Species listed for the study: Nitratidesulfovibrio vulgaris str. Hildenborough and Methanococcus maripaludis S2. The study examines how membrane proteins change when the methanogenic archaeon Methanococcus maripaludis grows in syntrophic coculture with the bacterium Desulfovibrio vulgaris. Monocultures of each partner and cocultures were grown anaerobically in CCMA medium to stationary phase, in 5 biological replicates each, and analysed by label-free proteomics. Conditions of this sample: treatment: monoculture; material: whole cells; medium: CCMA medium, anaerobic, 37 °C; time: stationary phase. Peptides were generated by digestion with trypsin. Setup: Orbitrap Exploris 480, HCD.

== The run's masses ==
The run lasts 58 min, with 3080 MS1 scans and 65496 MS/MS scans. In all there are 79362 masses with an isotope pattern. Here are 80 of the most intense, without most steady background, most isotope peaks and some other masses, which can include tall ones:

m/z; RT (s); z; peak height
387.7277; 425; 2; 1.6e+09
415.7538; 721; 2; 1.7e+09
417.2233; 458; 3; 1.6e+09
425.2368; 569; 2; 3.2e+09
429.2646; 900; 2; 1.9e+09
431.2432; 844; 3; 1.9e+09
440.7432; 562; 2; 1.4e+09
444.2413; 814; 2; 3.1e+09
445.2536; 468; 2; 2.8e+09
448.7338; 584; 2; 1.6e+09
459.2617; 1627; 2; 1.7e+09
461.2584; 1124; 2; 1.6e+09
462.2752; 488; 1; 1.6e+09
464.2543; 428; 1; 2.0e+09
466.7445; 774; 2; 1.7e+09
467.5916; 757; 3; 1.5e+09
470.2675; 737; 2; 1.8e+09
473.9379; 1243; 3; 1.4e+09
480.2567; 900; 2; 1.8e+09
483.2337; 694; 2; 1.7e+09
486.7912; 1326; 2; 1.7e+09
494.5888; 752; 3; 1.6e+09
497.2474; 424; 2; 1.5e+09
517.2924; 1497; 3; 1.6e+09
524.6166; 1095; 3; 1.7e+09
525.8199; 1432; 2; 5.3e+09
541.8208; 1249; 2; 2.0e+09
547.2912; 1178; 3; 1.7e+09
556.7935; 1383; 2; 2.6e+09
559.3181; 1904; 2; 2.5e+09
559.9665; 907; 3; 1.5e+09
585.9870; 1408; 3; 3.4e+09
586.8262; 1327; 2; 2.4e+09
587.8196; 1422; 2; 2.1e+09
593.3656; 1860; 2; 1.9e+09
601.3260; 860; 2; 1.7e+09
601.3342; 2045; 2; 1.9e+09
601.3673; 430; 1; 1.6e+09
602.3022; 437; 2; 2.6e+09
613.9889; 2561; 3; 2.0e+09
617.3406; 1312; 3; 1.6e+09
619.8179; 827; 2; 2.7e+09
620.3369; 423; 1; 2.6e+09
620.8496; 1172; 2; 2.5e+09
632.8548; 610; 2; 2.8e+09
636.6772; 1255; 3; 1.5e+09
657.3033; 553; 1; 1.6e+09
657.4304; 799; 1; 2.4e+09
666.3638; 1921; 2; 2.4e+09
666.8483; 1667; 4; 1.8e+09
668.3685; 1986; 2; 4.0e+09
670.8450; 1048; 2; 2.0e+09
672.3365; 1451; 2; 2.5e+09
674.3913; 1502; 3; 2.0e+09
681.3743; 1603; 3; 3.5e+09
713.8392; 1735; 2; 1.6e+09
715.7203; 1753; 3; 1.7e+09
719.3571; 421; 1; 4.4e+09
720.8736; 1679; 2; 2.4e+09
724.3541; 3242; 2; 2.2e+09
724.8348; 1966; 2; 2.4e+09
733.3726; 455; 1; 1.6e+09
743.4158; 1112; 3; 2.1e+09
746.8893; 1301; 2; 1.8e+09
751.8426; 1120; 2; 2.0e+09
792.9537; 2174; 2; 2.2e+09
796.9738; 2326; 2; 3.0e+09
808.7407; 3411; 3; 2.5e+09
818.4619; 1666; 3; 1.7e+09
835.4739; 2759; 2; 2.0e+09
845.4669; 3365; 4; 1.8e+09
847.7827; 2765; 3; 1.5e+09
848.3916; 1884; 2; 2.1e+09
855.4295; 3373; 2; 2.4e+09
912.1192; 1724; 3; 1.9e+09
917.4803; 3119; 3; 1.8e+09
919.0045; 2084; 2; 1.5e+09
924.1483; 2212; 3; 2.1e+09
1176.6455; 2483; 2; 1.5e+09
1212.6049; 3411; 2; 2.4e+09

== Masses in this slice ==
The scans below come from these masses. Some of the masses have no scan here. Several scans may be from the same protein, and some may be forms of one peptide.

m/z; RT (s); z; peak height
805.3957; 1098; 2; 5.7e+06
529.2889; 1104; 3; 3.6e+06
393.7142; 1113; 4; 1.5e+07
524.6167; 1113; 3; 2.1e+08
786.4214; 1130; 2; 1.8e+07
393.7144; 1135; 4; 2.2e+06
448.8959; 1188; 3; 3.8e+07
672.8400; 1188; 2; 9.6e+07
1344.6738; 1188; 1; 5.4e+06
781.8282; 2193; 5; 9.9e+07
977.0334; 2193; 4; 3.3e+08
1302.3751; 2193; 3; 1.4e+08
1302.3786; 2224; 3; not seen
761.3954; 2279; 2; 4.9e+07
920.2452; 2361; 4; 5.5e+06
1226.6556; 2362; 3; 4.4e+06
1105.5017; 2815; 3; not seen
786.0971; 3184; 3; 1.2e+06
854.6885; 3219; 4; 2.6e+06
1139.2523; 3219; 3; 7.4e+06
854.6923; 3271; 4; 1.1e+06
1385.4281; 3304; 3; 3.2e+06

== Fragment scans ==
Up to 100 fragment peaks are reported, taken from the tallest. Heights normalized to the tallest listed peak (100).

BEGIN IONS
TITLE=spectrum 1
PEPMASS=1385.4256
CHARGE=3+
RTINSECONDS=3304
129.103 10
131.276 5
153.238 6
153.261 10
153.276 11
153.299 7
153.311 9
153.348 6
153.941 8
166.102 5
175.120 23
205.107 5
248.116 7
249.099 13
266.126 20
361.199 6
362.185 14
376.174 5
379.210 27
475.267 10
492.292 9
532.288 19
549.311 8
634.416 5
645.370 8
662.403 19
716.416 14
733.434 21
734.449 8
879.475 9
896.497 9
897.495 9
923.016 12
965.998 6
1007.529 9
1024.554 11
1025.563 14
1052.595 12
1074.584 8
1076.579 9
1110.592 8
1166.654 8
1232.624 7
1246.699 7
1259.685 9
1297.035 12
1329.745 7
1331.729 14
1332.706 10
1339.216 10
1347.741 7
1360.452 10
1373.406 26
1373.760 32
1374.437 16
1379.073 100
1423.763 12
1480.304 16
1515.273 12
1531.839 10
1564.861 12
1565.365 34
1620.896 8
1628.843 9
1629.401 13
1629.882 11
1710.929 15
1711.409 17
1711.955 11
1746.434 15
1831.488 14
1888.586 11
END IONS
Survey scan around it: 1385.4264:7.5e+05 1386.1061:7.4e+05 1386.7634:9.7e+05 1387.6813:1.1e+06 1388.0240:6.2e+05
Ions assigned: {"175.120": "y1 +R", "1423.763": "y27^2+", "1629.882": "y31^2+", "1711.409": "y32^2+ +Y", "1297.035": "y37^3+", "266.126": "b2 +QH", "379.210": "b3 +L", "492.292": "b4 +L", "549.311": "b5 +G", "662.403": "b6 +L", "733.434": "b7 +A", "896.497": "b8 +Y", "1024.554": "b9 +Q", "1620.896": "y31-H2O^2+", "248.116": "b2-H2O", "249.099": "b2-NH3", "361.199": "b3-H2O", "362.185": "b3-NH3", "475.267": "b4-NH3", "532.288": "b5-NH3", "645.370": "b6-NH3", "716.416": "b7-NH3", "879.475": "b8-NH3", "1007.529": "b9-NH3", "897.495": "b8 M+1"}
Shortlist:
- QHLLGLAYQGLNADNLVIDFIKSNAKGTVGSVVETVVDR	90%
Source protein: a variant or close relative of Methyl-coenzyme M reductase subunit beta (mcrB, Q6LWZ9)

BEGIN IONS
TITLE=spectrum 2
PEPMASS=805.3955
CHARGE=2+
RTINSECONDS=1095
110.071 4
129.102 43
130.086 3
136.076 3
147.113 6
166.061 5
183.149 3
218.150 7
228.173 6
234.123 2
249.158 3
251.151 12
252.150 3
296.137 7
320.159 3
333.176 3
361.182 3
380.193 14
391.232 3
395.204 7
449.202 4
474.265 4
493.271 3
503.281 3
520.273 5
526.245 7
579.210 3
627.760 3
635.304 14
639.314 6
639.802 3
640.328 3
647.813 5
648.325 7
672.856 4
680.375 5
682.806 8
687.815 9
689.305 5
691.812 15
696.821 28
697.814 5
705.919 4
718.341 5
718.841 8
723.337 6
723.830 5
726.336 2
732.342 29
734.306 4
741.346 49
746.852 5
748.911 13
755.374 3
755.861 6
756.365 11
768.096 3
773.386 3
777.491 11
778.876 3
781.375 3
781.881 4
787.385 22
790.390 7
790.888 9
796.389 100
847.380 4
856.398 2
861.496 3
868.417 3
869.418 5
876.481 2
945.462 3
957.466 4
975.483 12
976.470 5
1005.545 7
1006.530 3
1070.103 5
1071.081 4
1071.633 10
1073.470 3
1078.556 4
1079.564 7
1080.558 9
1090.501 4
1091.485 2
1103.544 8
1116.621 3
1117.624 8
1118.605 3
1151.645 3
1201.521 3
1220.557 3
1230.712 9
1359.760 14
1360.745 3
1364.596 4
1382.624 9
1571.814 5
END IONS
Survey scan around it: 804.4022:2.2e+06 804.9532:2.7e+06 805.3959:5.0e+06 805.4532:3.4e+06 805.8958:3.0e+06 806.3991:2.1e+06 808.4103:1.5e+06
Ions assigned: no assignments
Shortlist: unassigned

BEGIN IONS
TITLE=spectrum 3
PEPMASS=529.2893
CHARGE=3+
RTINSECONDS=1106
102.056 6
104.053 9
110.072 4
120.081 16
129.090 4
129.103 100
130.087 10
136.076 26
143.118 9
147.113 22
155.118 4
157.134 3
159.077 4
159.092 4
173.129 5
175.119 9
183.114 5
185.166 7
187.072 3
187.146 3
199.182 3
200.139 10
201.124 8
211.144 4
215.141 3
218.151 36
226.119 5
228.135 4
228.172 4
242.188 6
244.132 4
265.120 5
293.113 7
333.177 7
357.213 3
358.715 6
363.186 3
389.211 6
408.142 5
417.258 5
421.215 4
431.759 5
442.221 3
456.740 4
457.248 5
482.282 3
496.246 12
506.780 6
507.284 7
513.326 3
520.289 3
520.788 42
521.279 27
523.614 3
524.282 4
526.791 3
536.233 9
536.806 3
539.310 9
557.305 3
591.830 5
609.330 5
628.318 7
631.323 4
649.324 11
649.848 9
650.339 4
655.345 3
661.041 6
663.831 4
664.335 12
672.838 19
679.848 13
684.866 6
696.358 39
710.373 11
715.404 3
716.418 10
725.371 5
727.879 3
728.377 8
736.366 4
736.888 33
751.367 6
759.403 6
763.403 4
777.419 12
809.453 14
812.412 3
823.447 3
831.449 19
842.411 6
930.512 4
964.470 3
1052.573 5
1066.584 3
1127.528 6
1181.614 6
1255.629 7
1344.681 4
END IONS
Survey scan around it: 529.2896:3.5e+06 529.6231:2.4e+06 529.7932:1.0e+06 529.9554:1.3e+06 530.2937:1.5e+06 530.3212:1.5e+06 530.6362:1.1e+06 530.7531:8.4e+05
Ions assigned: {"147.113": "y1 +K", "218.151": "y2 +A", "333.177": "y3 +D", "496.246": "y4 +Y", "609.330": "y5 +L", "696.358": "y6 +S", "809.453": "y7 +I", "1052.573": "y9 +DK", "526.791": "y9^2+", "1181.614": "y10 +E", "1344.681": "y11 +Y", "672.838": "y11^2+", "242.188": "b2 +VK(me)", "649.324": "b5 +YED", "777.419": "b6 +K", "389.211": "b6^2+", "684.866": "b11^2+", "129.103": "y1-H2O", "130.087": "y1-NH3", "200.139": "y2-H2O", "201.124": "y2-NH3", "663.831": "y11-H2O^2+", "664.335": "y11-NH3^2+", "631.323": "b5-H2O", "759.403": "b6-H2O", "536.806": "b9-H2O^2+", "523.614": "parent-NH3^3+", "357.213": "internal DKI", "408.142": "internal YED", "102.056": "Imm-E", "136.076": "Imm-Y"}
Shortlist:
- VK(me)YEDKISLYDAK	70%
Source protein: Methyl-coenzyme M reductase subunit beta (mcrB, Q6LWZ9), if the peptide is right

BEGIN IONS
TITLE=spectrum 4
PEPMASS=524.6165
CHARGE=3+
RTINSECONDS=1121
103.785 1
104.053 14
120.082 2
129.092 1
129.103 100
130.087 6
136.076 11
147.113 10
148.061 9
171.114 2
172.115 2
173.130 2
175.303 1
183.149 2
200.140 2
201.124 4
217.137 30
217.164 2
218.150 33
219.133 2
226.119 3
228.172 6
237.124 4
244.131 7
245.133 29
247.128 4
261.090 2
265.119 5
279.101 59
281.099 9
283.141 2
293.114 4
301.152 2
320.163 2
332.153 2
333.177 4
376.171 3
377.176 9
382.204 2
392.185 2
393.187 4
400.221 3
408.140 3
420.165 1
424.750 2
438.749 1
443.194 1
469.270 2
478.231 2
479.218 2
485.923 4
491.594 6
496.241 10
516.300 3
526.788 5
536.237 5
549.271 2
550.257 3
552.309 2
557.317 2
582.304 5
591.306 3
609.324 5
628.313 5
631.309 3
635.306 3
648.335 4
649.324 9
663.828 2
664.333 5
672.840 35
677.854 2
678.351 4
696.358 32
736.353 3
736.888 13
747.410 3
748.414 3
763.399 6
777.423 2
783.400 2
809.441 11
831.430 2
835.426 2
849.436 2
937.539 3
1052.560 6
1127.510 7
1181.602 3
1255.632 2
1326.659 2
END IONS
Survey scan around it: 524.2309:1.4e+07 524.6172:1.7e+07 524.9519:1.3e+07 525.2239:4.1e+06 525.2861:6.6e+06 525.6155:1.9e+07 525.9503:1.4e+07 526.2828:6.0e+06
Ions assigned: {"147.113": "y1 +K", "218.150": "y2 +A", "333.177": "y3 +D", "496.241": "y4 +Y", "609.324": "y5 +L", "696.358": "y6 +S", "809.441": "y7 +I", "937.539": "y8 +K", "469.270": "y8^2+", "1052.560": "y9 +D", "526.788": "y9^2+", "1181.602": "y10 +E", "591.306": "y10^2+", "672.840": "y11^2+ +Y", "736.888": "y12^2+ +K", "491.594": "y12^3+", "228.172": "b2 +VK", "635.306": "b5 +YED", "763.399": "b6 +K", "382.204": "b6^2+", "438.749": "b7^2+ +I", "677.854": "b11^2+", "129.103": "y1-H2O", "130.087": "y1-NH3", "200.140": "y2-H2O", "201.124": "y2-NH3", "478.231": "y4-H2O", "479.218": "y4-NH3", "678.351": "y6-H2O", "582.304": "y10-H2O^2+", "1326.659": "y11-H2O", "663.828": "y11-H2O^2+", "664.333": "y11-NH3^2+", "392.185": "internal LYD", "408.140": "internal YED", "536.237": "internal KYED", "136.076": "Imm-Y"}
Shortlist:
- VKYEDKISLYDAK	99%
Source protein: Methyl-coenzyme M reductase subunit beta (mcrB, Q6LWZ9)

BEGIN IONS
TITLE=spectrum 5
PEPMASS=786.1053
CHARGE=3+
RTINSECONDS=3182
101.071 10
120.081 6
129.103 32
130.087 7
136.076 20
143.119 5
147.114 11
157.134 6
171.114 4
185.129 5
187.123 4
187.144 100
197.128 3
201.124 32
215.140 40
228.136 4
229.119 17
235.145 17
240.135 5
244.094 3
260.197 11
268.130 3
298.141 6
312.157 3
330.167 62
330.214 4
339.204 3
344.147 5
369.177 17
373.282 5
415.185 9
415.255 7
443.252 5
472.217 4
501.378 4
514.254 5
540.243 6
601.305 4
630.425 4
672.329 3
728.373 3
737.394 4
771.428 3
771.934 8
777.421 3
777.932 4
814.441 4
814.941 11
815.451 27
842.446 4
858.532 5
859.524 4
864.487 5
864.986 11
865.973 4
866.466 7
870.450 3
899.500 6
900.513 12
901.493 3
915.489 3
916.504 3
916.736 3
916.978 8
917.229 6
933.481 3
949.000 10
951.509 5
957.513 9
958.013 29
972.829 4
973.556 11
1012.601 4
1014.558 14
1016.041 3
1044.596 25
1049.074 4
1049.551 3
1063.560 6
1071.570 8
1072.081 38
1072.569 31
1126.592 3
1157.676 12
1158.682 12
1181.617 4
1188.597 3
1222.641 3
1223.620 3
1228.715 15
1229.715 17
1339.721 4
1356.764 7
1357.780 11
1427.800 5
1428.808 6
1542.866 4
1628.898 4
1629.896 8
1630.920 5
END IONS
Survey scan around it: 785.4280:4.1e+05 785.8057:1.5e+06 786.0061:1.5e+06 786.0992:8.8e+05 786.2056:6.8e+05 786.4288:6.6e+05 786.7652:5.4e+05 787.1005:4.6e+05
Ions assigned: {"147.114": "y1 +K", "260.197": "y2 +L", "373.282": "y3 +I", "187.144": "y3^2+", "501.378": "y4 +K", "630.425": "y5 +E", "858.532": "y7 +EV", "973.556": "y8 +D", "1044.596": "y9 +A", "1157.676": "y10 +I", "1228.715": "y11 +A", "1356.764": "y12 +Q", "1427.800": "y13 +A", "771.428": "y14^2+ +N", "1628.898": "y15 +S", "814.941": "y15^2+", "864.487": "y16^2+ +V", "1071.570": "y20^2+", "215.140": "b2 +TL", "330.167": "b3 +D", "443.252": "b4 +L", "815.451": "b8", "1049.074": "b20^2+", "129.103": "y1-H2O", "130.087": "y1-NH3", "197.128": "b2-H2O", "312.157": "b3-H2O", "1181.617": "b12-H2O", "415.255": "a4", "157.134": "internal AI-CO", "185.129": "internal AI", "201.124": "internal LS", "229.119": "internal LD", "344.147": "internal DEV", "415.185": "internal ADEV", "101.071": "Imm-Q", "1158.682": "y10 M+1", "1229.715": "y11 M+1", "1428.808": "y13 M+1", "1629.896": "y15 M+1"}
Shortlist:
- TLDLSVVSNAQAIADEVEKILK	99%
Source protein: a variant or close relative of Methyl-coenzyme M reductase subunit beta (mcrB, Q6LWZ9)

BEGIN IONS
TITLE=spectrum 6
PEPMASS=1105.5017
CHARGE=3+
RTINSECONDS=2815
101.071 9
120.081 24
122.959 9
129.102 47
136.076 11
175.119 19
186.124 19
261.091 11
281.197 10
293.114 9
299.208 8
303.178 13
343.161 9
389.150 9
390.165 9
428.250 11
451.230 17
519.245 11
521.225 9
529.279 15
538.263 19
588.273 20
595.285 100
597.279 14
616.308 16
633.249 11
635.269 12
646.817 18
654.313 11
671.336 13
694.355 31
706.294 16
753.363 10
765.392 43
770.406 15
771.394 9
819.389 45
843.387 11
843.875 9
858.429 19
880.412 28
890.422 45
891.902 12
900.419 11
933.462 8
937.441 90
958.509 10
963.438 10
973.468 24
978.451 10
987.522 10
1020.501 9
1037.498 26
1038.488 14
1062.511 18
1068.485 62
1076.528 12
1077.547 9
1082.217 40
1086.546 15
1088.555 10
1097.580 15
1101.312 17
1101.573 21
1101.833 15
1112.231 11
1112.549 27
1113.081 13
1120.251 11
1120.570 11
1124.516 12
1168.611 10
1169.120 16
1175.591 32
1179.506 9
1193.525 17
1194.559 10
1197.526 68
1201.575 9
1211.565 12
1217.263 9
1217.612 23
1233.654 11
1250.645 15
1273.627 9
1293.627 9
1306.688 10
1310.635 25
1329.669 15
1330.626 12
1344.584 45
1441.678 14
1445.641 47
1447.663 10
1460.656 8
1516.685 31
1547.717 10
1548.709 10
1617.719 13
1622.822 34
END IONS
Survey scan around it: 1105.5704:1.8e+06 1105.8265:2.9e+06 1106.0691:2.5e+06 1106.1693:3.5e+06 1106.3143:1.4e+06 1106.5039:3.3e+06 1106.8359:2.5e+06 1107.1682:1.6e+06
Ions assigned: {"175.119": "y1 +R", "451.230": "y3 +FE", "538.263": "y4 +S", "595.285": "y5 +G", "880.412": "y16^2+", "1193.525": "y11-H2O", "101.071": "Imm-Q", "120.081": "Imm-F"}
Shortlist:
- KNMMN(deam)AIAFSSVMEQTATFEMGDAIGSFER	25%
- KN(deam)MMNAIAFSSVMEQTATFEMGDAIGSFER	20%
Source protein: a variant or close relative of Methyl-coenzyme M reductase subunit beta (mcrB, Q6LWZ9), if the peptide is right

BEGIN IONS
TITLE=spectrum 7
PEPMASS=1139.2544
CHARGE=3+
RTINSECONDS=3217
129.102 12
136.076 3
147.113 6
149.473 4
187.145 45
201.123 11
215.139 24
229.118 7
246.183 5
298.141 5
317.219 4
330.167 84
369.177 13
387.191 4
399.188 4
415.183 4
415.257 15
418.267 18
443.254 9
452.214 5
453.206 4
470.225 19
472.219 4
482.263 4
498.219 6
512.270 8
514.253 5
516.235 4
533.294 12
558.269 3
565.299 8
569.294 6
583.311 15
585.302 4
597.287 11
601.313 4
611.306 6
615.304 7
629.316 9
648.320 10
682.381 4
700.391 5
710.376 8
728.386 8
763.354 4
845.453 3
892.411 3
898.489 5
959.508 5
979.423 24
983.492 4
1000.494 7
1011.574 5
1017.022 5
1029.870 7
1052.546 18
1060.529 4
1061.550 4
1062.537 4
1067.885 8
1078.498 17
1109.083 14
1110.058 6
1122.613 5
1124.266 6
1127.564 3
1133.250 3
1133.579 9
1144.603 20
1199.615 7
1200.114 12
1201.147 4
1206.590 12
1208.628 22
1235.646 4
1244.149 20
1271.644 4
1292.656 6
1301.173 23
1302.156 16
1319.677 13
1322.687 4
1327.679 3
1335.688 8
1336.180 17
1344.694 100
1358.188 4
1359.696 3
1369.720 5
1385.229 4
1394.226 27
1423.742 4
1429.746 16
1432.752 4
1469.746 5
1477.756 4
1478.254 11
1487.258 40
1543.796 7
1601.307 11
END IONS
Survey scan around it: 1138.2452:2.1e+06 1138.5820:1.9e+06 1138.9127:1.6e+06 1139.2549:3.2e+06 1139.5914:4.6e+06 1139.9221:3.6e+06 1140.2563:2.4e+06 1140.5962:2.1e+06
Relative to scan 5, this peptide measures about 1059.45 Da heavier. The peaks in common include scan 5's b2, b3, b4 and y1. Shifted by that mass, divided by the ion's charge: scan 5's y3 to 1432.752 (y13 here), y14^2+ to 1301.173 (y24^2+ here), y15^2+ to 1344.694 (y25^2+ here), y16^2+ to 1394.226 (y26^2+ here), y20^2+ to 1601.307 (y30^2+ here).
Ions assigned: {"147.113": "y1 +K", "246.183": "y2 +V", "317.219": "y3 +A", "418.267": "y4 +T", "533.294": "y5 +D", "648.320": "y6 +D", "763.354": "y7 +D", "979.423": "y9 +SE", "1078.498": "y10 +V", "1206.590": "y11 +K", "1319.677": "y12 +L", "1432.752": "y13 +I", "845.453": "y15^2+ +EK", "959.508": "y17^2+ +EV", "1017.022": "y18^2+ +D", "1052.546": "y19^2+ +A", "1109.083": "y20^2+ +I", "1144.603": "y21^2+ +A", "1208.628": "y22^2+ +Q", "1244.149": "y23^2+ +A", "1301.173": "y24^2+ +N", "1344.694": "y25^2+ +S", "1394.226": "y26^2+ +V", "1487.258": "y28^2+ +SV", "1543.796": "y29^2+ +L", "1601.307": "y30^2+ +D", "1067.885": "y30^3+", "215.139": "b2 +TL", "330.167": "b3 +D", "443.254": "b4 +L", "1199.615": "b12", "129.102": "y1-H2O", "201.123": "y4-NH3^2+", "1200.114": "y22-NH3^2+", "1235.646": "y23-NH3^2+", "1292.656": "y24-NH3^2+", "1335.688": "y25-H2O^2+", "1336.180": "y25-NH3^2+", "1385.229": "y26-H2O^2+", "1478.254": "y28-H2O^2+", "512.270": "b5-H2O", "187.145": "a2", "415.257": "a4", "1133.250": "parent-H2O^3+", "1133.579": "parent-NH3^3+", "229.118": "internal LD", "387.191": "internal DTAV", "415.183": "internal ADEV"}
Shortlist:
- TLDLSVVSNAQAIADEVEKILKVSEDDDTAVK	90%
Source protein: a variant or close relative of Methyl-coenzyme M reductase subunit beta (mcrB, Q6LWZ9)

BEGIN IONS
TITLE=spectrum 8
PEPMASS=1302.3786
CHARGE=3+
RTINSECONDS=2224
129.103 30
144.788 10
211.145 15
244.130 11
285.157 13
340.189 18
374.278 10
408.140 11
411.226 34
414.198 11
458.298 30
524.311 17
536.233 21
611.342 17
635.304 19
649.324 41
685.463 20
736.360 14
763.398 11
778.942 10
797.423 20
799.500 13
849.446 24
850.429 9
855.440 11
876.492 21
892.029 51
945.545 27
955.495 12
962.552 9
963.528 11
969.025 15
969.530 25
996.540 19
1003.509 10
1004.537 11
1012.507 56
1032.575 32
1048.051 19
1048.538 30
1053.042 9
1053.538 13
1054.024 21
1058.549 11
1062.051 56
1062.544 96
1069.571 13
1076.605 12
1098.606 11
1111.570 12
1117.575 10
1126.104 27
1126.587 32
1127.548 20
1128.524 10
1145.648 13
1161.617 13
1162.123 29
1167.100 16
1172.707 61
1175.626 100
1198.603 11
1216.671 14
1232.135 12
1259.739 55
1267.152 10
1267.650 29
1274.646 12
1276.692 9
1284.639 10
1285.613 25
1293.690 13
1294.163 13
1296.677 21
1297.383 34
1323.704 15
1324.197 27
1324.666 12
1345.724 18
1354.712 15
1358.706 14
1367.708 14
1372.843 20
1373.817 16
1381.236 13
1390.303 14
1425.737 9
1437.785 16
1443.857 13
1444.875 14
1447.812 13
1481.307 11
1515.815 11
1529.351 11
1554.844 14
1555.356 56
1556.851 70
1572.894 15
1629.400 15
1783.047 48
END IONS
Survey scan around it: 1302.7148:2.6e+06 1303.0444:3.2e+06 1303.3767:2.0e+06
Ions assigned: {"458.298": "y4", "945.545": "y8", "1032.575": "y9 +S", "1145.648": "y10 +I", "1216.671": "y11 +A", "1345.724": "y12 +E", "635.304": "b5", "763.398": "b6 +K", "876.492": "b7 +I", "963.528": "b8 +S", "1076.605": "b9 +L", "1354.712": "b11 +YD", "1425.737": "b12 +A", "969.025": "b17^2+", "1004.537": "b18^2+ +A", "1126.104": "b20^2+ +EN", "1175.626": "b21^2+ +V", "129.103": "y1-H2O", "211.145": "b2-NH3", "611.342": "b10-H2O^2+", "797.423": "b14-NH3^2+", "1117.575": "b20-NH3^2+", "1167.100": "b21-NH3^2+", "1296.677": "parent-NH3^3+", "285.157": "internal GNL", "340.189": "internal PLE", "408.140": "internal YED", "411.226": "internal PLEA", "414.198": "internal VAEN", "524.311": "internal PLEAI", "536.233": "internal KYED", "969.530": "b17^2+ M+1"}
Shortlist:
- VKYEDKISLYDAKGNLVAENVPLEAISPLYNPTIK	99%
Source protein: Methyl-coenzyme M reductase subunit beta (mcrB, Q6LWZ9)

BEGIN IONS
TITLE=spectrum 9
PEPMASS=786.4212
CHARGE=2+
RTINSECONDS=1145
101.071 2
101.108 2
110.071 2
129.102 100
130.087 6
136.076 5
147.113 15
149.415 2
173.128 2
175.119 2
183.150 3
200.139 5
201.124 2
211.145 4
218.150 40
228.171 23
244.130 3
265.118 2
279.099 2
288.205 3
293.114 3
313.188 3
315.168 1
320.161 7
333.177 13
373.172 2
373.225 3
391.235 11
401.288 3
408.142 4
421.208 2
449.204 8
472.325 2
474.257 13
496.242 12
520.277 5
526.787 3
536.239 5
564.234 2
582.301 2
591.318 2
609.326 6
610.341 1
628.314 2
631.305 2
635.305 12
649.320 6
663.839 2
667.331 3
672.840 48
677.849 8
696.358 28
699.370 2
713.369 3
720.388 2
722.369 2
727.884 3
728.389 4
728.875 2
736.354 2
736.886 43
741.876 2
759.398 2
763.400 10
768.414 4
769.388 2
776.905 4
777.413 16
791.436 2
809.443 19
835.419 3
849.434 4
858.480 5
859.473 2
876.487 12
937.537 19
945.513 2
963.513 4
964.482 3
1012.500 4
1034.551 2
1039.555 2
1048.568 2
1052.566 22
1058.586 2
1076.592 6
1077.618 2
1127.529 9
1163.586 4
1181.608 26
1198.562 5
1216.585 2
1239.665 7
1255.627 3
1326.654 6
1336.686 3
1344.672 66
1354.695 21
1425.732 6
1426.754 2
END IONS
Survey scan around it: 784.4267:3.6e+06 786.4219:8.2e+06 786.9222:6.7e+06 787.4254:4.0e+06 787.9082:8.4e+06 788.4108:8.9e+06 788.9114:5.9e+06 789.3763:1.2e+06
The same neutral mass as scan 4, in a different charge state and at about the same time. The peaks in common include that scan's y6, y7, y8, y9, y9^2+, y10, y11^2+ and y12^2+.
Ions assigned: {"147.113": "y1 +K", "218.150": "y2 +A", "333.177": "y3 +D", "496.242": "y4 +Y", "609.326": "y5 +L", "696.358": "y6 +S", "809.443": "y7 +I", "937.537": "y8 +K", "1052.566": "y9 +D", "526.787": "y9^2+", "1181.608": "y10 +E", "1344.672": "y11 +Y", "672.840": "y11^2+", "736.886": "y12^2+ +K", "228.171": "b2 +VK", "391.235": "b3 +Y", "520.277": "b4 +E", "635.305": "b5 +D", "763.400": "b6 +K", "876.487": "b7 +I", "963.513": "b8 +S", "1076.592": "b9 +L", "1239.665": "b10 +Y", "1354.695": "b11 +D", "677.849": "b11^2+", "1425.732": "b12 +A", "713.369": "b12^2+", "129.102": "y1-H2O", "130.087": "y1-NH3", "200.139": "y2-H2O", "201.124": "y2-NH3", "315.168": "y3-H2O", "591.318": "y5-H2O", "791.436": "y7-H2O", "1034.551": "y9-H2O", "582.301": "y10-H2O^2+", "1326.654": "y11-H2O", "663.839": "y11-H2O^2+", "727.884": "y12-H2O^2+", "211.145": "b2-NH3", "373.225": "b3-H2O", "858.480": "b7-H2O", "945.513": "b8-H2O", "1058.586": "b9-H2O", "1336.686": "b11-H2O", "777.413": "parent-H2O^2+", "244.130": "internal DK", "265.118": "internal YE-CO", "279.099": "internal YD", "293.114": "internal YE", "373.172": "internal EDK", "408.142": "internal YED", "421.208": "internal KYE", "536.239": "internal KYED", "101.108": "Imm-K", "136.076": "Imm-Y", "728.389": "y12-H2O^2+ M+1"}
Shortlist:
- VKYEDKISLYDAK	99%
Source protein: Methyl-coenzyme M reductase subunit beta (mcrB, Q6LWZ9)

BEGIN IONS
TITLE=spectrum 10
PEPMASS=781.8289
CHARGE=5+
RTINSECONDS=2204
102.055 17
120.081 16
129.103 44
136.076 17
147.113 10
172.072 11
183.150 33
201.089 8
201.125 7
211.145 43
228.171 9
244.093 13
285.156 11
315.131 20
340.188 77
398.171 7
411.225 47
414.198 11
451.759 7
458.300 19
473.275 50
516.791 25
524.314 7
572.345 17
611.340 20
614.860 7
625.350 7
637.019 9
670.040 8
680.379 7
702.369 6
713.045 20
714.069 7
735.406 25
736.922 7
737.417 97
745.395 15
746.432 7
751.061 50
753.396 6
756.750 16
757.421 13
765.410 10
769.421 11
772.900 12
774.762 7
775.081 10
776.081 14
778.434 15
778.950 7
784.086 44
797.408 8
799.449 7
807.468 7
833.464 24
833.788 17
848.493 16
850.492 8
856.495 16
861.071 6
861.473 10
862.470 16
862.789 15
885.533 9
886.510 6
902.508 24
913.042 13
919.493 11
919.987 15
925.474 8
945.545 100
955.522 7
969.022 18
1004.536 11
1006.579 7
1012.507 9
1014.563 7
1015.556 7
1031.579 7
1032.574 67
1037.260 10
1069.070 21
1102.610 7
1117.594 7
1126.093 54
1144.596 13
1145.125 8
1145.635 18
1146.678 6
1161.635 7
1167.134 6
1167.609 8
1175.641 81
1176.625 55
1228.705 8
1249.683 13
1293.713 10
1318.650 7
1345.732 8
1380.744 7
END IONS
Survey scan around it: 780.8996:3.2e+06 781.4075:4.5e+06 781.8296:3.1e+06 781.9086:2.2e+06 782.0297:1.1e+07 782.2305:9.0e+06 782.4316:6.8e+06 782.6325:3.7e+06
The same neutral mass as scan 8, in a different charge state and at about the same time. Shared peaks include scan 8's b17^2+, b18^2+, b20^2+, b21^2+, y4, y8, y9 and y12.
Ions assigned: {"147.113": "y1 +K", "458.300": "y4 +PTI", "572.345": "y5 +N", "735.406": "y6 +Y", "848.493": "y7 +L", "945.545": "y8 +P", "473.275": "y8^2+", "1032.574": "y9 +S", "516.791": "y9^2+", "1345.732": "y12 +EAI", "778.434": "y14^2+ +PL", "228.171": "b2 +VK", "919.493": "b16^2+", "969.022": "b17^2+ +V", "1004.536": "b18^2+ +A", "670.040": "b18^3+", "1069.070": "b19^2+ +E", "713.045": "b19^3+", "1126.093": "b20^2+ +N", "751.061": "b20^3+", "1175.641": "b21^2+ +V", "784.086": "b21^3+", "1380.744": "b25^2+", "129.103": "y1-H2O", "1014.563": "y9-H2O", "1015.556": "y9-NH3", "211.145": "b2-NH3", "745.395": "b6-H2O", "611.340": "b10-H2O^2+", "797.408": "b14-NH3^2+", "172.072": "internal GN", "201.089": "internal AE", "201.125": "internal IS", "244.093": "internal EN", "285.156": "internal GNL", "315.131": "internal AEN", "340.188": "internal PLE", "411.225": "internal PLEA", "414.198": "internal VAEN", "102.055": "Imm-E", "136.076": "Imm-Y", "919.987": "b16^2+ M+1"}
Shortlist:
- VKYEDKISLYDAKGNLVAENVPLEAISPLYNPTIK	98%
Source protein: Methyl-coenzyme M reductase subunit beta (mcrB, Q6LWZ9)

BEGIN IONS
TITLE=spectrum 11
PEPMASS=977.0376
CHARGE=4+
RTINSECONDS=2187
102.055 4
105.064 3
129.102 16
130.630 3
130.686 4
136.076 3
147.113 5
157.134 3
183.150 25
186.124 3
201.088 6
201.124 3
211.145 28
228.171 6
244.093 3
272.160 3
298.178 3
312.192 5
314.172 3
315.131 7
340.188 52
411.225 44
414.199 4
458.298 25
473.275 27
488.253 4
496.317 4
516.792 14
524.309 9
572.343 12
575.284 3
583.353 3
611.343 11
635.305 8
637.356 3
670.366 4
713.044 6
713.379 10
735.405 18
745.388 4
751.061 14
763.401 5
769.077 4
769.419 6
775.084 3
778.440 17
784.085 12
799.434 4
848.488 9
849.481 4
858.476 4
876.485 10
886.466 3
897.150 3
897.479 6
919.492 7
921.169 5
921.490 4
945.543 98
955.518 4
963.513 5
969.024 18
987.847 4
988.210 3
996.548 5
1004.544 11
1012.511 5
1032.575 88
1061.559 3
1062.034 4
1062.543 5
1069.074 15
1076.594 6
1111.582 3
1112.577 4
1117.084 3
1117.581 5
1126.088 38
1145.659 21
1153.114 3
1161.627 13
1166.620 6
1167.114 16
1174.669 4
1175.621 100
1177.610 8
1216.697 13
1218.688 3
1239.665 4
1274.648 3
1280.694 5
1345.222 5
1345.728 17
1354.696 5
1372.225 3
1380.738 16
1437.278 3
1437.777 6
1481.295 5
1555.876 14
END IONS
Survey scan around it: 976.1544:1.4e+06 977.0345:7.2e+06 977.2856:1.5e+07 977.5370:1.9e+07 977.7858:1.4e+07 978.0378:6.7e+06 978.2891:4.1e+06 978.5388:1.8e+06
The same neutral mass as scan 8, at another charge. Recurring here: scan 8's b20^2+, b21^2+, y4, y8, y9, y10, y11 and y12.
Ions assigned: {"147.113": "y1 +K", "458.298": "y4 +PTI", "572.343": "y5 +N", "735.405": "y6 +Y", "848.488": "y7 +L", "945.543": "y8 +P", "473.275": "y8^2+", "1032.575": "y9 +S", "516.792": "y9^2+", "1145.659": "y10 +I", "1216.697": "y11 +A", "1345.728": "y12 +E", "1555.876": "y14 +PL", "778.440": "y14^2+", "228.171": "b2 +VK", "635.305": "b5 +YED", "763.401": "b6 +K", "876.485": "b7 +I", "963.513": "b8 +S", "1076.594": "b9 +L", "1239.665": "b10 +Y", "1354.696": "b11 +D", "919.492": "b16^2+", "969.024": "b17^2+ +V", "1004.544": "b18^2+ +A", "1069.074": "b19^2+ +E", "713.044": "b19^3+", "1126.088": "b20^2+ +N", "751.061": "b20^3+", "1175.621": "b21^2+ +V", "784.085": "b21^3+", "1280.694": "b23^2+ +PL", "1345.222": "b24^2+ +E", "897.150": "b24^3+", "1380.738": "b25^2+ +A", "1437.278": "b26^2+ +I", "129.102": "y1-H2O", "211.145": "b2-NH3", "745.388": "b6-H2O", "858.476": "b7-H2O", "1117.084": "b20-H2O^2+", "1117.581": "b20-NH3^2+", "1166.620": "b21-H2O^2+", "1167.114": "b21-NH3^2+", "1372.225": "b25-NH3^2+", "186.124": "internal KG", "201.088": "internal AE", "201.124": "internal IS", "244.093": "internal EN", "272.160": "internal AIS", "298.178": "internal ISP", "312.192": "internal PTI", "314.172": "internal LEA", "315.131": "internal AEN", "340.188": "internal PLE", "411.225": "internal PLEA", "414.199": "internal VAEN", "488.253": "internal PLYN", "524.309": "internal PLEAI", "611.343": "internal PLEAIS", "102.055": "Imm-E", "136.076": "Imm-Y", "713.379": "b19^3+ M+1", "897.479": "b24^3+ M+1", "1437.777": "b26^2+ M+1"}
Shortlist:
- VKYEDKISLYDAKGNLVAENVPLEAISPLYNPTIK	99%
Source protein: Methyl-coenzyme M reductase subunit beta (mcrB, Q6LWZ9)

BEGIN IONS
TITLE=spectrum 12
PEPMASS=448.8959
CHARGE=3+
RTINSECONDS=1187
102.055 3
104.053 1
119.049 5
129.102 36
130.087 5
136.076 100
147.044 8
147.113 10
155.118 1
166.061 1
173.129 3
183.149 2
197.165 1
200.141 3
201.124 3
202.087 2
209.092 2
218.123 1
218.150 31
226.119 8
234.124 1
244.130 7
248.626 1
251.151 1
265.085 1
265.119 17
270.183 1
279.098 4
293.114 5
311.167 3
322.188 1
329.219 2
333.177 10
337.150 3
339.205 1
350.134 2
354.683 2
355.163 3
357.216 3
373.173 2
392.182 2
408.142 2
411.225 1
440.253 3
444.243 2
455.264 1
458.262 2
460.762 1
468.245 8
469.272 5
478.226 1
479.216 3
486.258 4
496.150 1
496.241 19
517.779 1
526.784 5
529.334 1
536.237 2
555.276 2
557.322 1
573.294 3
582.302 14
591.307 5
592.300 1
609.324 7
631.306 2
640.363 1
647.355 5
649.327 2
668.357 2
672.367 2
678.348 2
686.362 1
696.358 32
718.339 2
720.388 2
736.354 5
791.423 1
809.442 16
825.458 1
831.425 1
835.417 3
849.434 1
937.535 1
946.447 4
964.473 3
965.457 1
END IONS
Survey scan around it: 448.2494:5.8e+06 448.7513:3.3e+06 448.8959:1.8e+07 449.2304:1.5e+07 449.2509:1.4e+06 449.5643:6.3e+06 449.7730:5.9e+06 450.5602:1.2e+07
Relative to scan 4, the neutral mass is about 227.16 Da lighter. Shared peaks include scan 4's y4, y5, y6, y7, y8, y8^2+, y9^2+ and y10^2+. Shifted by that mass: scan 4's b5 to 408.142 (b3 here), b6 to 536.237 (b4 here).
Ions assigned: {"147.113": "y1 +K", "218.150": "y2 +A", "333.177": "y3 +D", "496.241": "y4 +Y", "248.626": "y4^2+", "609.324": "y5 +L", "696.358": "y6 +S", "809.442": "y7 +I", "937.535": "y8 +K", "469.272": "y8^2+", "526.784": "y9^2+ +D", "591.307": "y10^2+ +E", "293.114": "b2 +YE", "408.142": "b3 +D", "536.237": "b4 +K", "736.354": "b6 +IS", "849.434": "b7 +L", "129.102": "y1-H2O", "130.087": "y1-NH3", "200.141": "y2-H2O", "201.124": "y2-NH3", "478.226": "y4-H2O", "479.216": "y4-NH3", "592.300": "y5-NH3", "678.348": "y6-H2O", "460.762": "y8-NH3^2+", "517.779": "y9-H2O^2+", "582.302": "y10-H2O^2+", "631.306": "b5-H2O", "718.339": "b6-H2O", "831.425": "b7-H2O", "265.119": "a2", "244.130": "internal DK", "279.098": "internal YD", "329.219": "internal KIS", "350.134": "internal YDA", "355.163": "internal EDK-H2O", "357.216": "internal DKI", "373.173": "internal EDK", "392.182": "internal LYD", "444.243": "internal DKIS", "486.258": "internal EDKI", "102.055": "Imm-E", "136.076": "Imm-Y"}
Shortlist:
- YEDKISLYDAK	99%
Source protein: Methyl-coenzyme M reductase subunit beta (mcrB, Q6LWZ9)

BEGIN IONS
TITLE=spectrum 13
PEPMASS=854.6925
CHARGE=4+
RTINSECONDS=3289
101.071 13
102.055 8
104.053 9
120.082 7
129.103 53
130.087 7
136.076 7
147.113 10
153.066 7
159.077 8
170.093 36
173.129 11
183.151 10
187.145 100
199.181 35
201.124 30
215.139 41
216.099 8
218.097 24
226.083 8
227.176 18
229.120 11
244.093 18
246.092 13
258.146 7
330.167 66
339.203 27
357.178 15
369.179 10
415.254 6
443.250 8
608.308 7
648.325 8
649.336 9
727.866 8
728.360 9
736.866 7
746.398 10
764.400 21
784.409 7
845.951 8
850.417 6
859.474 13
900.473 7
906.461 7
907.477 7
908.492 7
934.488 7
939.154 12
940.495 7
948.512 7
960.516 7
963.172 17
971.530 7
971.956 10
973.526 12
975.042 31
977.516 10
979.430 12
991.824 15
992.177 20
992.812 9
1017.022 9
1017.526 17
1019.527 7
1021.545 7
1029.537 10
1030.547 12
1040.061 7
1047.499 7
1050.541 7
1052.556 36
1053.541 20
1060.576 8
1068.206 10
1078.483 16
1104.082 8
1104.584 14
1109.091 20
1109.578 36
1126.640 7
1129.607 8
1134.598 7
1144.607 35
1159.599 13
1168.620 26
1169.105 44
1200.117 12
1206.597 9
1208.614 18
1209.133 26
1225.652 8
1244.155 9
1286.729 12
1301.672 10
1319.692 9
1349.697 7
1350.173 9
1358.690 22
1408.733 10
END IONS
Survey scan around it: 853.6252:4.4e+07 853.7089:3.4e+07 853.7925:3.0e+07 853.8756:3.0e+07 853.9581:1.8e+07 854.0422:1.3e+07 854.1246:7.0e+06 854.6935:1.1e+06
Same neutral mass as scan 7, in a different charge state. Shared peaks include scan 7's y11, y12, y18^2+, y19^2+, y20^2+, y21^2+, y22^2+ and y23^2+.
Ions assigned: {"147.113": "y1 +K", "648.325": "y6", "979.430": "y9 +SED", "1078.483": "y10 +V", "1206.597": "y11 +K", "1319.692": "y12 +L", "1017.022": "y18^2+", "1052.556": "y19^2+ +A", "1109.091": "y20^2+ +I", "1144.607": "y21^2+ +A", "1208.614": "y22^2+ +Q", "1244.155": "y23^2+ +A", "1029.537": "y29^3+", "215.139": "b2 +TL", "330.167": "b3 +D", "443.250": "b4 +L", "129.103": "y1-H2O", "130.087": "y1-NH3", "201.124": "y4-NH3^2+", "258.146": "y5-H2O^2+", "1301.672": "y12-H2O", "1200.117": "y22-NH3^2+", "1040.061": "b20-H2O^2+", "187.145": "a2", "415.254": "a4", "101.071": "Imm-Q", "102.055": "Imm-E", "1017.526": "y18^2+ M+1"}
Shortlist:
- TLDLSVVSNAQAIADEVEKILKVSEDDDTAVK	90%
Source protein: a variant or close relative of Methyl-coenzyme M reductase subunit beta (mcrB, Q6LWZ9)

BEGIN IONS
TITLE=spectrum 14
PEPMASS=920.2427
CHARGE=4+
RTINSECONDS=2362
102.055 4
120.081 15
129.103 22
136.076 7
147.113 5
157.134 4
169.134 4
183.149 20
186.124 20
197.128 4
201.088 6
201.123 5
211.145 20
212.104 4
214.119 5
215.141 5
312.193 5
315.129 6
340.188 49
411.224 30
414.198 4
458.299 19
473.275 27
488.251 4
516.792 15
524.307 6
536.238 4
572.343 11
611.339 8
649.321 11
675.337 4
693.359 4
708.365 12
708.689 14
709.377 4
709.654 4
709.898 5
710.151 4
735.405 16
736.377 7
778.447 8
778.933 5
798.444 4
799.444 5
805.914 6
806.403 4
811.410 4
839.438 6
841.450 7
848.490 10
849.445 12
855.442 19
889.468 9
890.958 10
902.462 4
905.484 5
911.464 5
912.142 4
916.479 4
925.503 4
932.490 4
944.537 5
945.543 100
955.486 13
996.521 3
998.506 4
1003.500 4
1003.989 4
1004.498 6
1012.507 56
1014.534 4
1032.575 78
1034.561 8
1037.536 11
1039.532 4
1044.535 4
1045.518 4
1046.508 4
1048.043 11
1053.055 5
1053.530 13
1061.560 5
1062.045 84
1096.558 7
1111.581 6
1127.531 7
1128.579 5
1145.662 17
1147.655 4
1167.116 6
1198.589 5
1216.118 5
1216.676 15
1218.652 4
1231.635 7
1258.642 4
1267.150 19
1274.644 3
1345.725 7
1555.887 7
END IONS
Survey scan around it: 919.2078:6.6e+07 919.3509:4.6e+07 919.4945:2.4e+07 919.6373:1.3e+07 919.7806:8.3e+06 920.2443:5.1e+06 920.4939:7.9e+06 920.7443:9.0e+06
Against scan 10, the neutral mass is about 227.17 Da lighter. Recurring here: that scan's y6, y7, y8, y8^2+, y9, y9^2+, y12 and y14^2+. Moved by the same mass, divided by the ion's charge: scan 10's b16^2+ to 805.914 (b14^2+ here), b17^2+ to 855.442 (b15^2+ here), b18^2+ to 890.958 (b16^2+ here), b19^2+ to 955.486 (b17^2+ here), b20^3+ to 675.337 (b18^3+ here).
Ions assigned: {"147.113": "y1 +K", "458.299": "y4 +PTI", "572.343": "y5 +N", "735.405": "y6 +Y", "848.490": "y7 +L", "945.543": "y8 +P", "473.275": "y8^2+", "1032.575": "y9 +S", "516.792": "y9^2+", "1145.662": "y10 +I", "1345.725": "y12 +EA", "1555.887": "y14 +PL", "778.447": "y14^2+", "1034.561": "y19^2+", "536.238": "b4", "649.321": "b5 +I", "849.445": "b7 +SL", "1012.507": "b8 +Y", "1127.531": "b9 +D", "805.914": "b14^2+", "855.442": "b15^2+ +V", "890.958": "b16^2+ +A", "955.486": "b17^2+ +E", "675.337": "b18^3+ +N", "1062.045": "b19^2+ +V", "708.365": "b19^3+", "1167.116": "b21^2+ +PL", "1231.635": "b22^2+ +E", "1267.150": "b23^2+ +A", "129.103": "y1-H2O", "1003.500": "b18-H2O^2+", "1003.989": "b18-NH3^2+", "1053.530": "b19-NH3^2+", "1258.642": "b23-NH3^2+", "169.134": "internal VP-CO", "183.149": "internal PL-CO", "186.124": "internal KG", "197.128": "internal VP", "201.088": "internal AE", "201.123": "internal IS", "211.145": "internal PL", "212.104": "internal NP", "214.119": "internal NV", "215.141": "internal TI", "312.193": "internal PTI", "315.129": "internal AEN", "340.188": "internal PLE", "411.224": "internal PLEA", "414.198": "internal VAEN", "488.251": "internal PLYN", "524.307": "internal PLEAI", "611.339": "internal PLEAIS", "102.055": "Imm-E", "136.076": "Imm-Y", "1004.498": "b18-NH3^2+ M+1"}
Shortlist:
- YEDKISLYDAKGNLVAENVPLEAISPLYNPTIK	99%
Source protein: Methyl-coenzyme M reductase subunit beta (mcrB, Q6LWZ9)

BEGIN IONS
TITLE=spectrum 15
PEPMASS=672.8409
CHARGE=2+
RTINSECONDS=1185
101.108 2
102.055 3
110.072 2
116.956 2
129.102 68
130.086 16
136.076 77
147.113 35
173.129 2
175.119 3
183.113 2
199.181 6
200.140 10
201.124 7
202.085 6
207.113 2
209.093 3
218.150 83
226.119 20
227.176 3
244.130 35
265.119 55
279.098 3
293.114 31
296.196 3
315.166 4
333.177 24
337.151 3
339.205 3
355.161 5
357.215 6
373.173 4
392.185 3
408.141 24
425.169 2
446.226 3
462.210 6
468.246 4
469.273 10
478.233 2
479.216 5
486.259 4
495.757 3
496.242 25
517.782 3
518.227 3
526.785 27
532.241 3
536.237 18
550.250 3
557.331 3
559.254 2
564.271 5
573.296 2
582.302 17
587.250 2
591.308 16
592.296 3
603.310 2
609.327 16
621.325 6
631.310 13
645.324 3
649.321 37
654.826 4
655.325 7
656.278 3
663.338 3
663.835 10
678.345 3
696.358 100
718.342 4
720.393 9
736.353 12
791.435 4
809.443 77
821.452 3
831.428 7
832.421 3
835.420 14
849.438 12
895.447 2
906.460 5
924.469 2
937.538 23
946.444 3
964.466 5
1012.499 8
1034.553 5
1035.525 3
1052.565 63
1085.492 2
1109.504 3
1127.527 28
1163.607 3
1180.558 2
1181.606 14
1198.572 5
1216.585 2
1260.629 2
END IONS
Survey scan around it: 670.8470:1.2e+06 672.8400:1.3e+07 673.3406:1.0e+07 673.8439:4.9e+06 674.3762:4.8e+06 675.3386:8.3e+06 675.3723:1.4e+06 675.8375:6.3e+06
The same neutral mass as scan 12, in a different charge state and at about the same time. Shared peaks include scan 12's y4, y5, y6, y7, y8, y8^2+, y9^2+ and y10^2+.
Ions assigned: {"147.113": "y1 +K", "218.150": "y2 +A", "333.177": "y3 +D", "496.242": "y4 +Y", "609.327": "y5 +L", "696.358": "y6 +S", "809.443": "y7 +I", "937.538": "y8 +K", "469.273": "y8^2+", "1052.565": "y9 +D", "526.785": "y9^2+", "1181.606": "y10 +E", "591.308": "y10^2+", "293.114": "b2 +YE", "408.141": "b3 +D", "536.237": "b4 +K", "649.321": "b5 +I", "736.353": "b6 +S", "849.438": "b7 +L", "1012.499": "b8 +Y", "1127.527": "b9 +D", "564.271": "b9^2+", "1198.572": "b10 +A", "129.102": "y1-H2O", "130.086": "y1-NH3", "200.140": "y2-H2O", "201.124": "y2-NH3", "315.166": "y3-H2O", "478.233": "y4-H2O", "479.216": "y4-NH3", "592.296": "y5-NH3", "678.345": "y6-H2O", "791.435": "y7-H2O", "1034.553": "y9-H2O", "517.782": "y9-H2O^2+", "1163.607": "y10-H2O", "582.302": "y10-H2O^2+", "518.227": "b4-H2O", "631.310": "b5-H2O", "718.342": "b6-H2O", "831.428": "b7-H2O", "1180.558": "b10-H2O", "265.119": "a2", "621.325": "a5", "663.835": "parent-H2O^2+", "244.130": "internal DK", "279.098": "internal YD", "355.161": "internal EDK-H2O", "357.215": "internal DKI", "373.173": "internal EDK", "392.185": "internal LYD", "486.259": "internal EDKI", "101.108": "Imm-K", "102.055": "Imm-E", "136.076": "Imm-Y"}
Shortlist:
- YEDKISLYDAK	99%
Source protein: Methyl-coenzyme M reductase subunit beta (mcrB, Q6LWZ9)

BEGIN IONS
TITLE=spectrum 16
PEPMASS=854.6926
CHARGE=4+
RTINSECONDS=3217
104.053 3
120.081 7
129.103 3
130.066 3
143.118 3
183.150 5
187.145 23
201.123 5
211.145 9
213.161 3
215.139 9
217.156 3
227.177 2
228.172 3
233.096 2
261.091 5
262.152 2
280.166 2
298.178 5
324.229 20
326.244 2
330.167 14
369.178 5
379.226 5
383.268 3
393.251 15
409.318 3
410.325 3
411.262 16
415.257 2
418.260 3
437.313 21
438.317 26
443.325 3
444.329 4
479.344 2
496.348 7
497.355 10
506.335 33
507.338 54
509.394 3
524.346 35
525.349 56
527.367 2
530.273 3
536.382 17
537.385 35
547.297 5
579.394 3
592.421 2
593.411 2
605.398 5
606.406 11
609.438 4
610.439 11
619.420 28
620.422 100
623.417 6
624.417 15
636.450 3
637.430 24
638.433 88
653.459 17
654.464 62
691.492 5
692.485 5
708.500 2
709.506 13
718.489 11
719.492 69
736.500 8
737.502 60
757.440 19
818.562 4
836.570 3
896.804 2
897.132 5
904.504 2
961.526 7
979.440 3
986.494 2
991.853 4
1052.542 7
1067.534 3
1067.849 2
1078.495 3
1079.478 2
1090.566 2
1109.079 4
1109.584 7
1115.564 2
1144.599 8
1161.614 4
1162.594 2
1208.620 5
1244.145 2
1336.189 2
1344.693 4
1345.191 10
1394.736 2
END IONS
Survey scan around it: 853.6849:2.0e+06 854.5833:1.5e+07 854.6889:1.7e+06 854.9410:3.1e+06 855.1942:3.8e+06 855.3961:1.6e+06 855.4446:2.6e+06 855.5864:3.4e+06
The same neutral mass as scan 7, in a different charge state and at about the same time. The peaks in common include scan 7's y9, y10, y19^2+, y20^2+, y21^2+, y22^2+, y23^2+ and y25^2+.
Ions assigned: {"418.260": "y4", "979.440": "y9", "1078.495": "y10 +V", "1052.542": "y19^2+", "1109.079": "y20^2+ +I", "1144.599": "y21^2+ +A", "1208.620": "y22^2+ +Q", "1244.145": "y23^2+ +A", "1344.693": "y25^2+ +SN", "896.804": "y25^3+", "991.853": "y28^3+ +SVV", "215.139": "b2 +TL", "330.167": "b3 +D", "530.273": "b5 +LS", "1090.566": "b31^3+", "129.103": "y1-H2O", "228.172": "y2-H2O", "201.123": "y4-NH3^2+", "1336.189": "y25-NH3^2+", "187.145": "a2", "897.132": "y25^3+ M+1", "1109.584": "y20^2+ M+1", "1345.191": "y25^2+ M+1"}
Shortlist:
- TLDLSVVSNAQAIADEVEKILKVSEDDDTAVK	90%
Source protein: a variant or close relative of Methyl-coenzyme M reductase subunit beta (mcrB, Q6LWZ9)

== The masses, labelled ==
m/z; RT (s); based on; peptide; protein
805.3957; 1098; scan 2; not assigned; -
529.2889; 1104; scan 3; VK(me)YEDKISLYDAK (uncertain); mcrB, if the peptide is right
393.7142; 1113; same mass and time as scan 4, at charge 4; VKYEDKISLYDAK; mcrB
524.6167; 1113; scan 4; VKYEDKISLYDAK; mcrB
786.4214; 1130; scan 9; VKYEDKISLYDAK; mcrB
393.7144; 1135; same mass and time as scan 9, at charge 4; VKYEDKISLYDAK; mcrB
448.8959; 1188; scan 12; YEDKISLYDAK; mcrB
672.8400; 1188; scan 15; YEDKISLYDAK; mcrB
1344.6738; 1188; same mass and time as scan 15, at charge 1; YEDKISLYDAK; mcrB
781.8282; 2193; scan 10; VKYEDKISLYDAKGNLVAENVPLEAISPLYNPTIK; mcrB
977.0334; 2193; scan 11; VKYEDKISLYDAKGNLVAENVPLEAISPLYNPTIK; mcrB
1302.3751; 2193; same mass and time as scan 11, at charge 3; VKYEDKISLYDAKGNLVAENVPLEAISPLYNPTIK; mcrB
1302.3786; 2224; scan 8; VKYEDKISLYDAKGNLVAENVPLEAISPLYNPTIK; mcrB
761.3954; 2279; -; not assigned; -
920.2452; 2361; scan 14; YEDKISLYDAKGNLVAENVPLEAISPLYNPTIK; mcrB
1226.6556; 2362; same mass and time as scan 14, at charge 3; YEDKISLYDAKGNLVAENVPLEAISPLYNPTIK; mcrB
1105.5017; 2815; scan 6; KNMMN(deam)AIAFSSVMEQTATFEMGDAIGSFER (only a guess); a variant or close relative of mcrB, if the peptide is right
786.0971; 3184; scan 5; TLDLSVVSNAQAIADEVEKILK; a variant or close relative of mcrB
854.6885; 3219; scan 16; TLDLSVVSNAQAIADEVEKILKVSEDDDTAVK; a variant or close relative of mcrB
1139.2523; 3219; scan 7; TLDLSVVSNAQAIADEVEKILKVSEDDDTAVK; a variant or close relative of mcrB
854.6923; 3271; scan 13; TLDLSVVSNAQAIADEVEKILKVSEDDDTAVK; a variant or close relative of mcrB
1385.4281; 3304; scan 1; QHLLGLAYQGLNADNLVIDFIKSNAKGTVGSVVETVVDR; a variant or close relative of mcrB

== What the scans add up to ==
- Scans 1, 4, 5, 7, 8, 9, 10, 11, 12, 13, 14, 15 and 16: 7 peptides of Methyl-coenzyme M reductase subunit beta (mcrB, Q6LWZ9) or of its close relatives. Scans 3 and 6 may belong here too.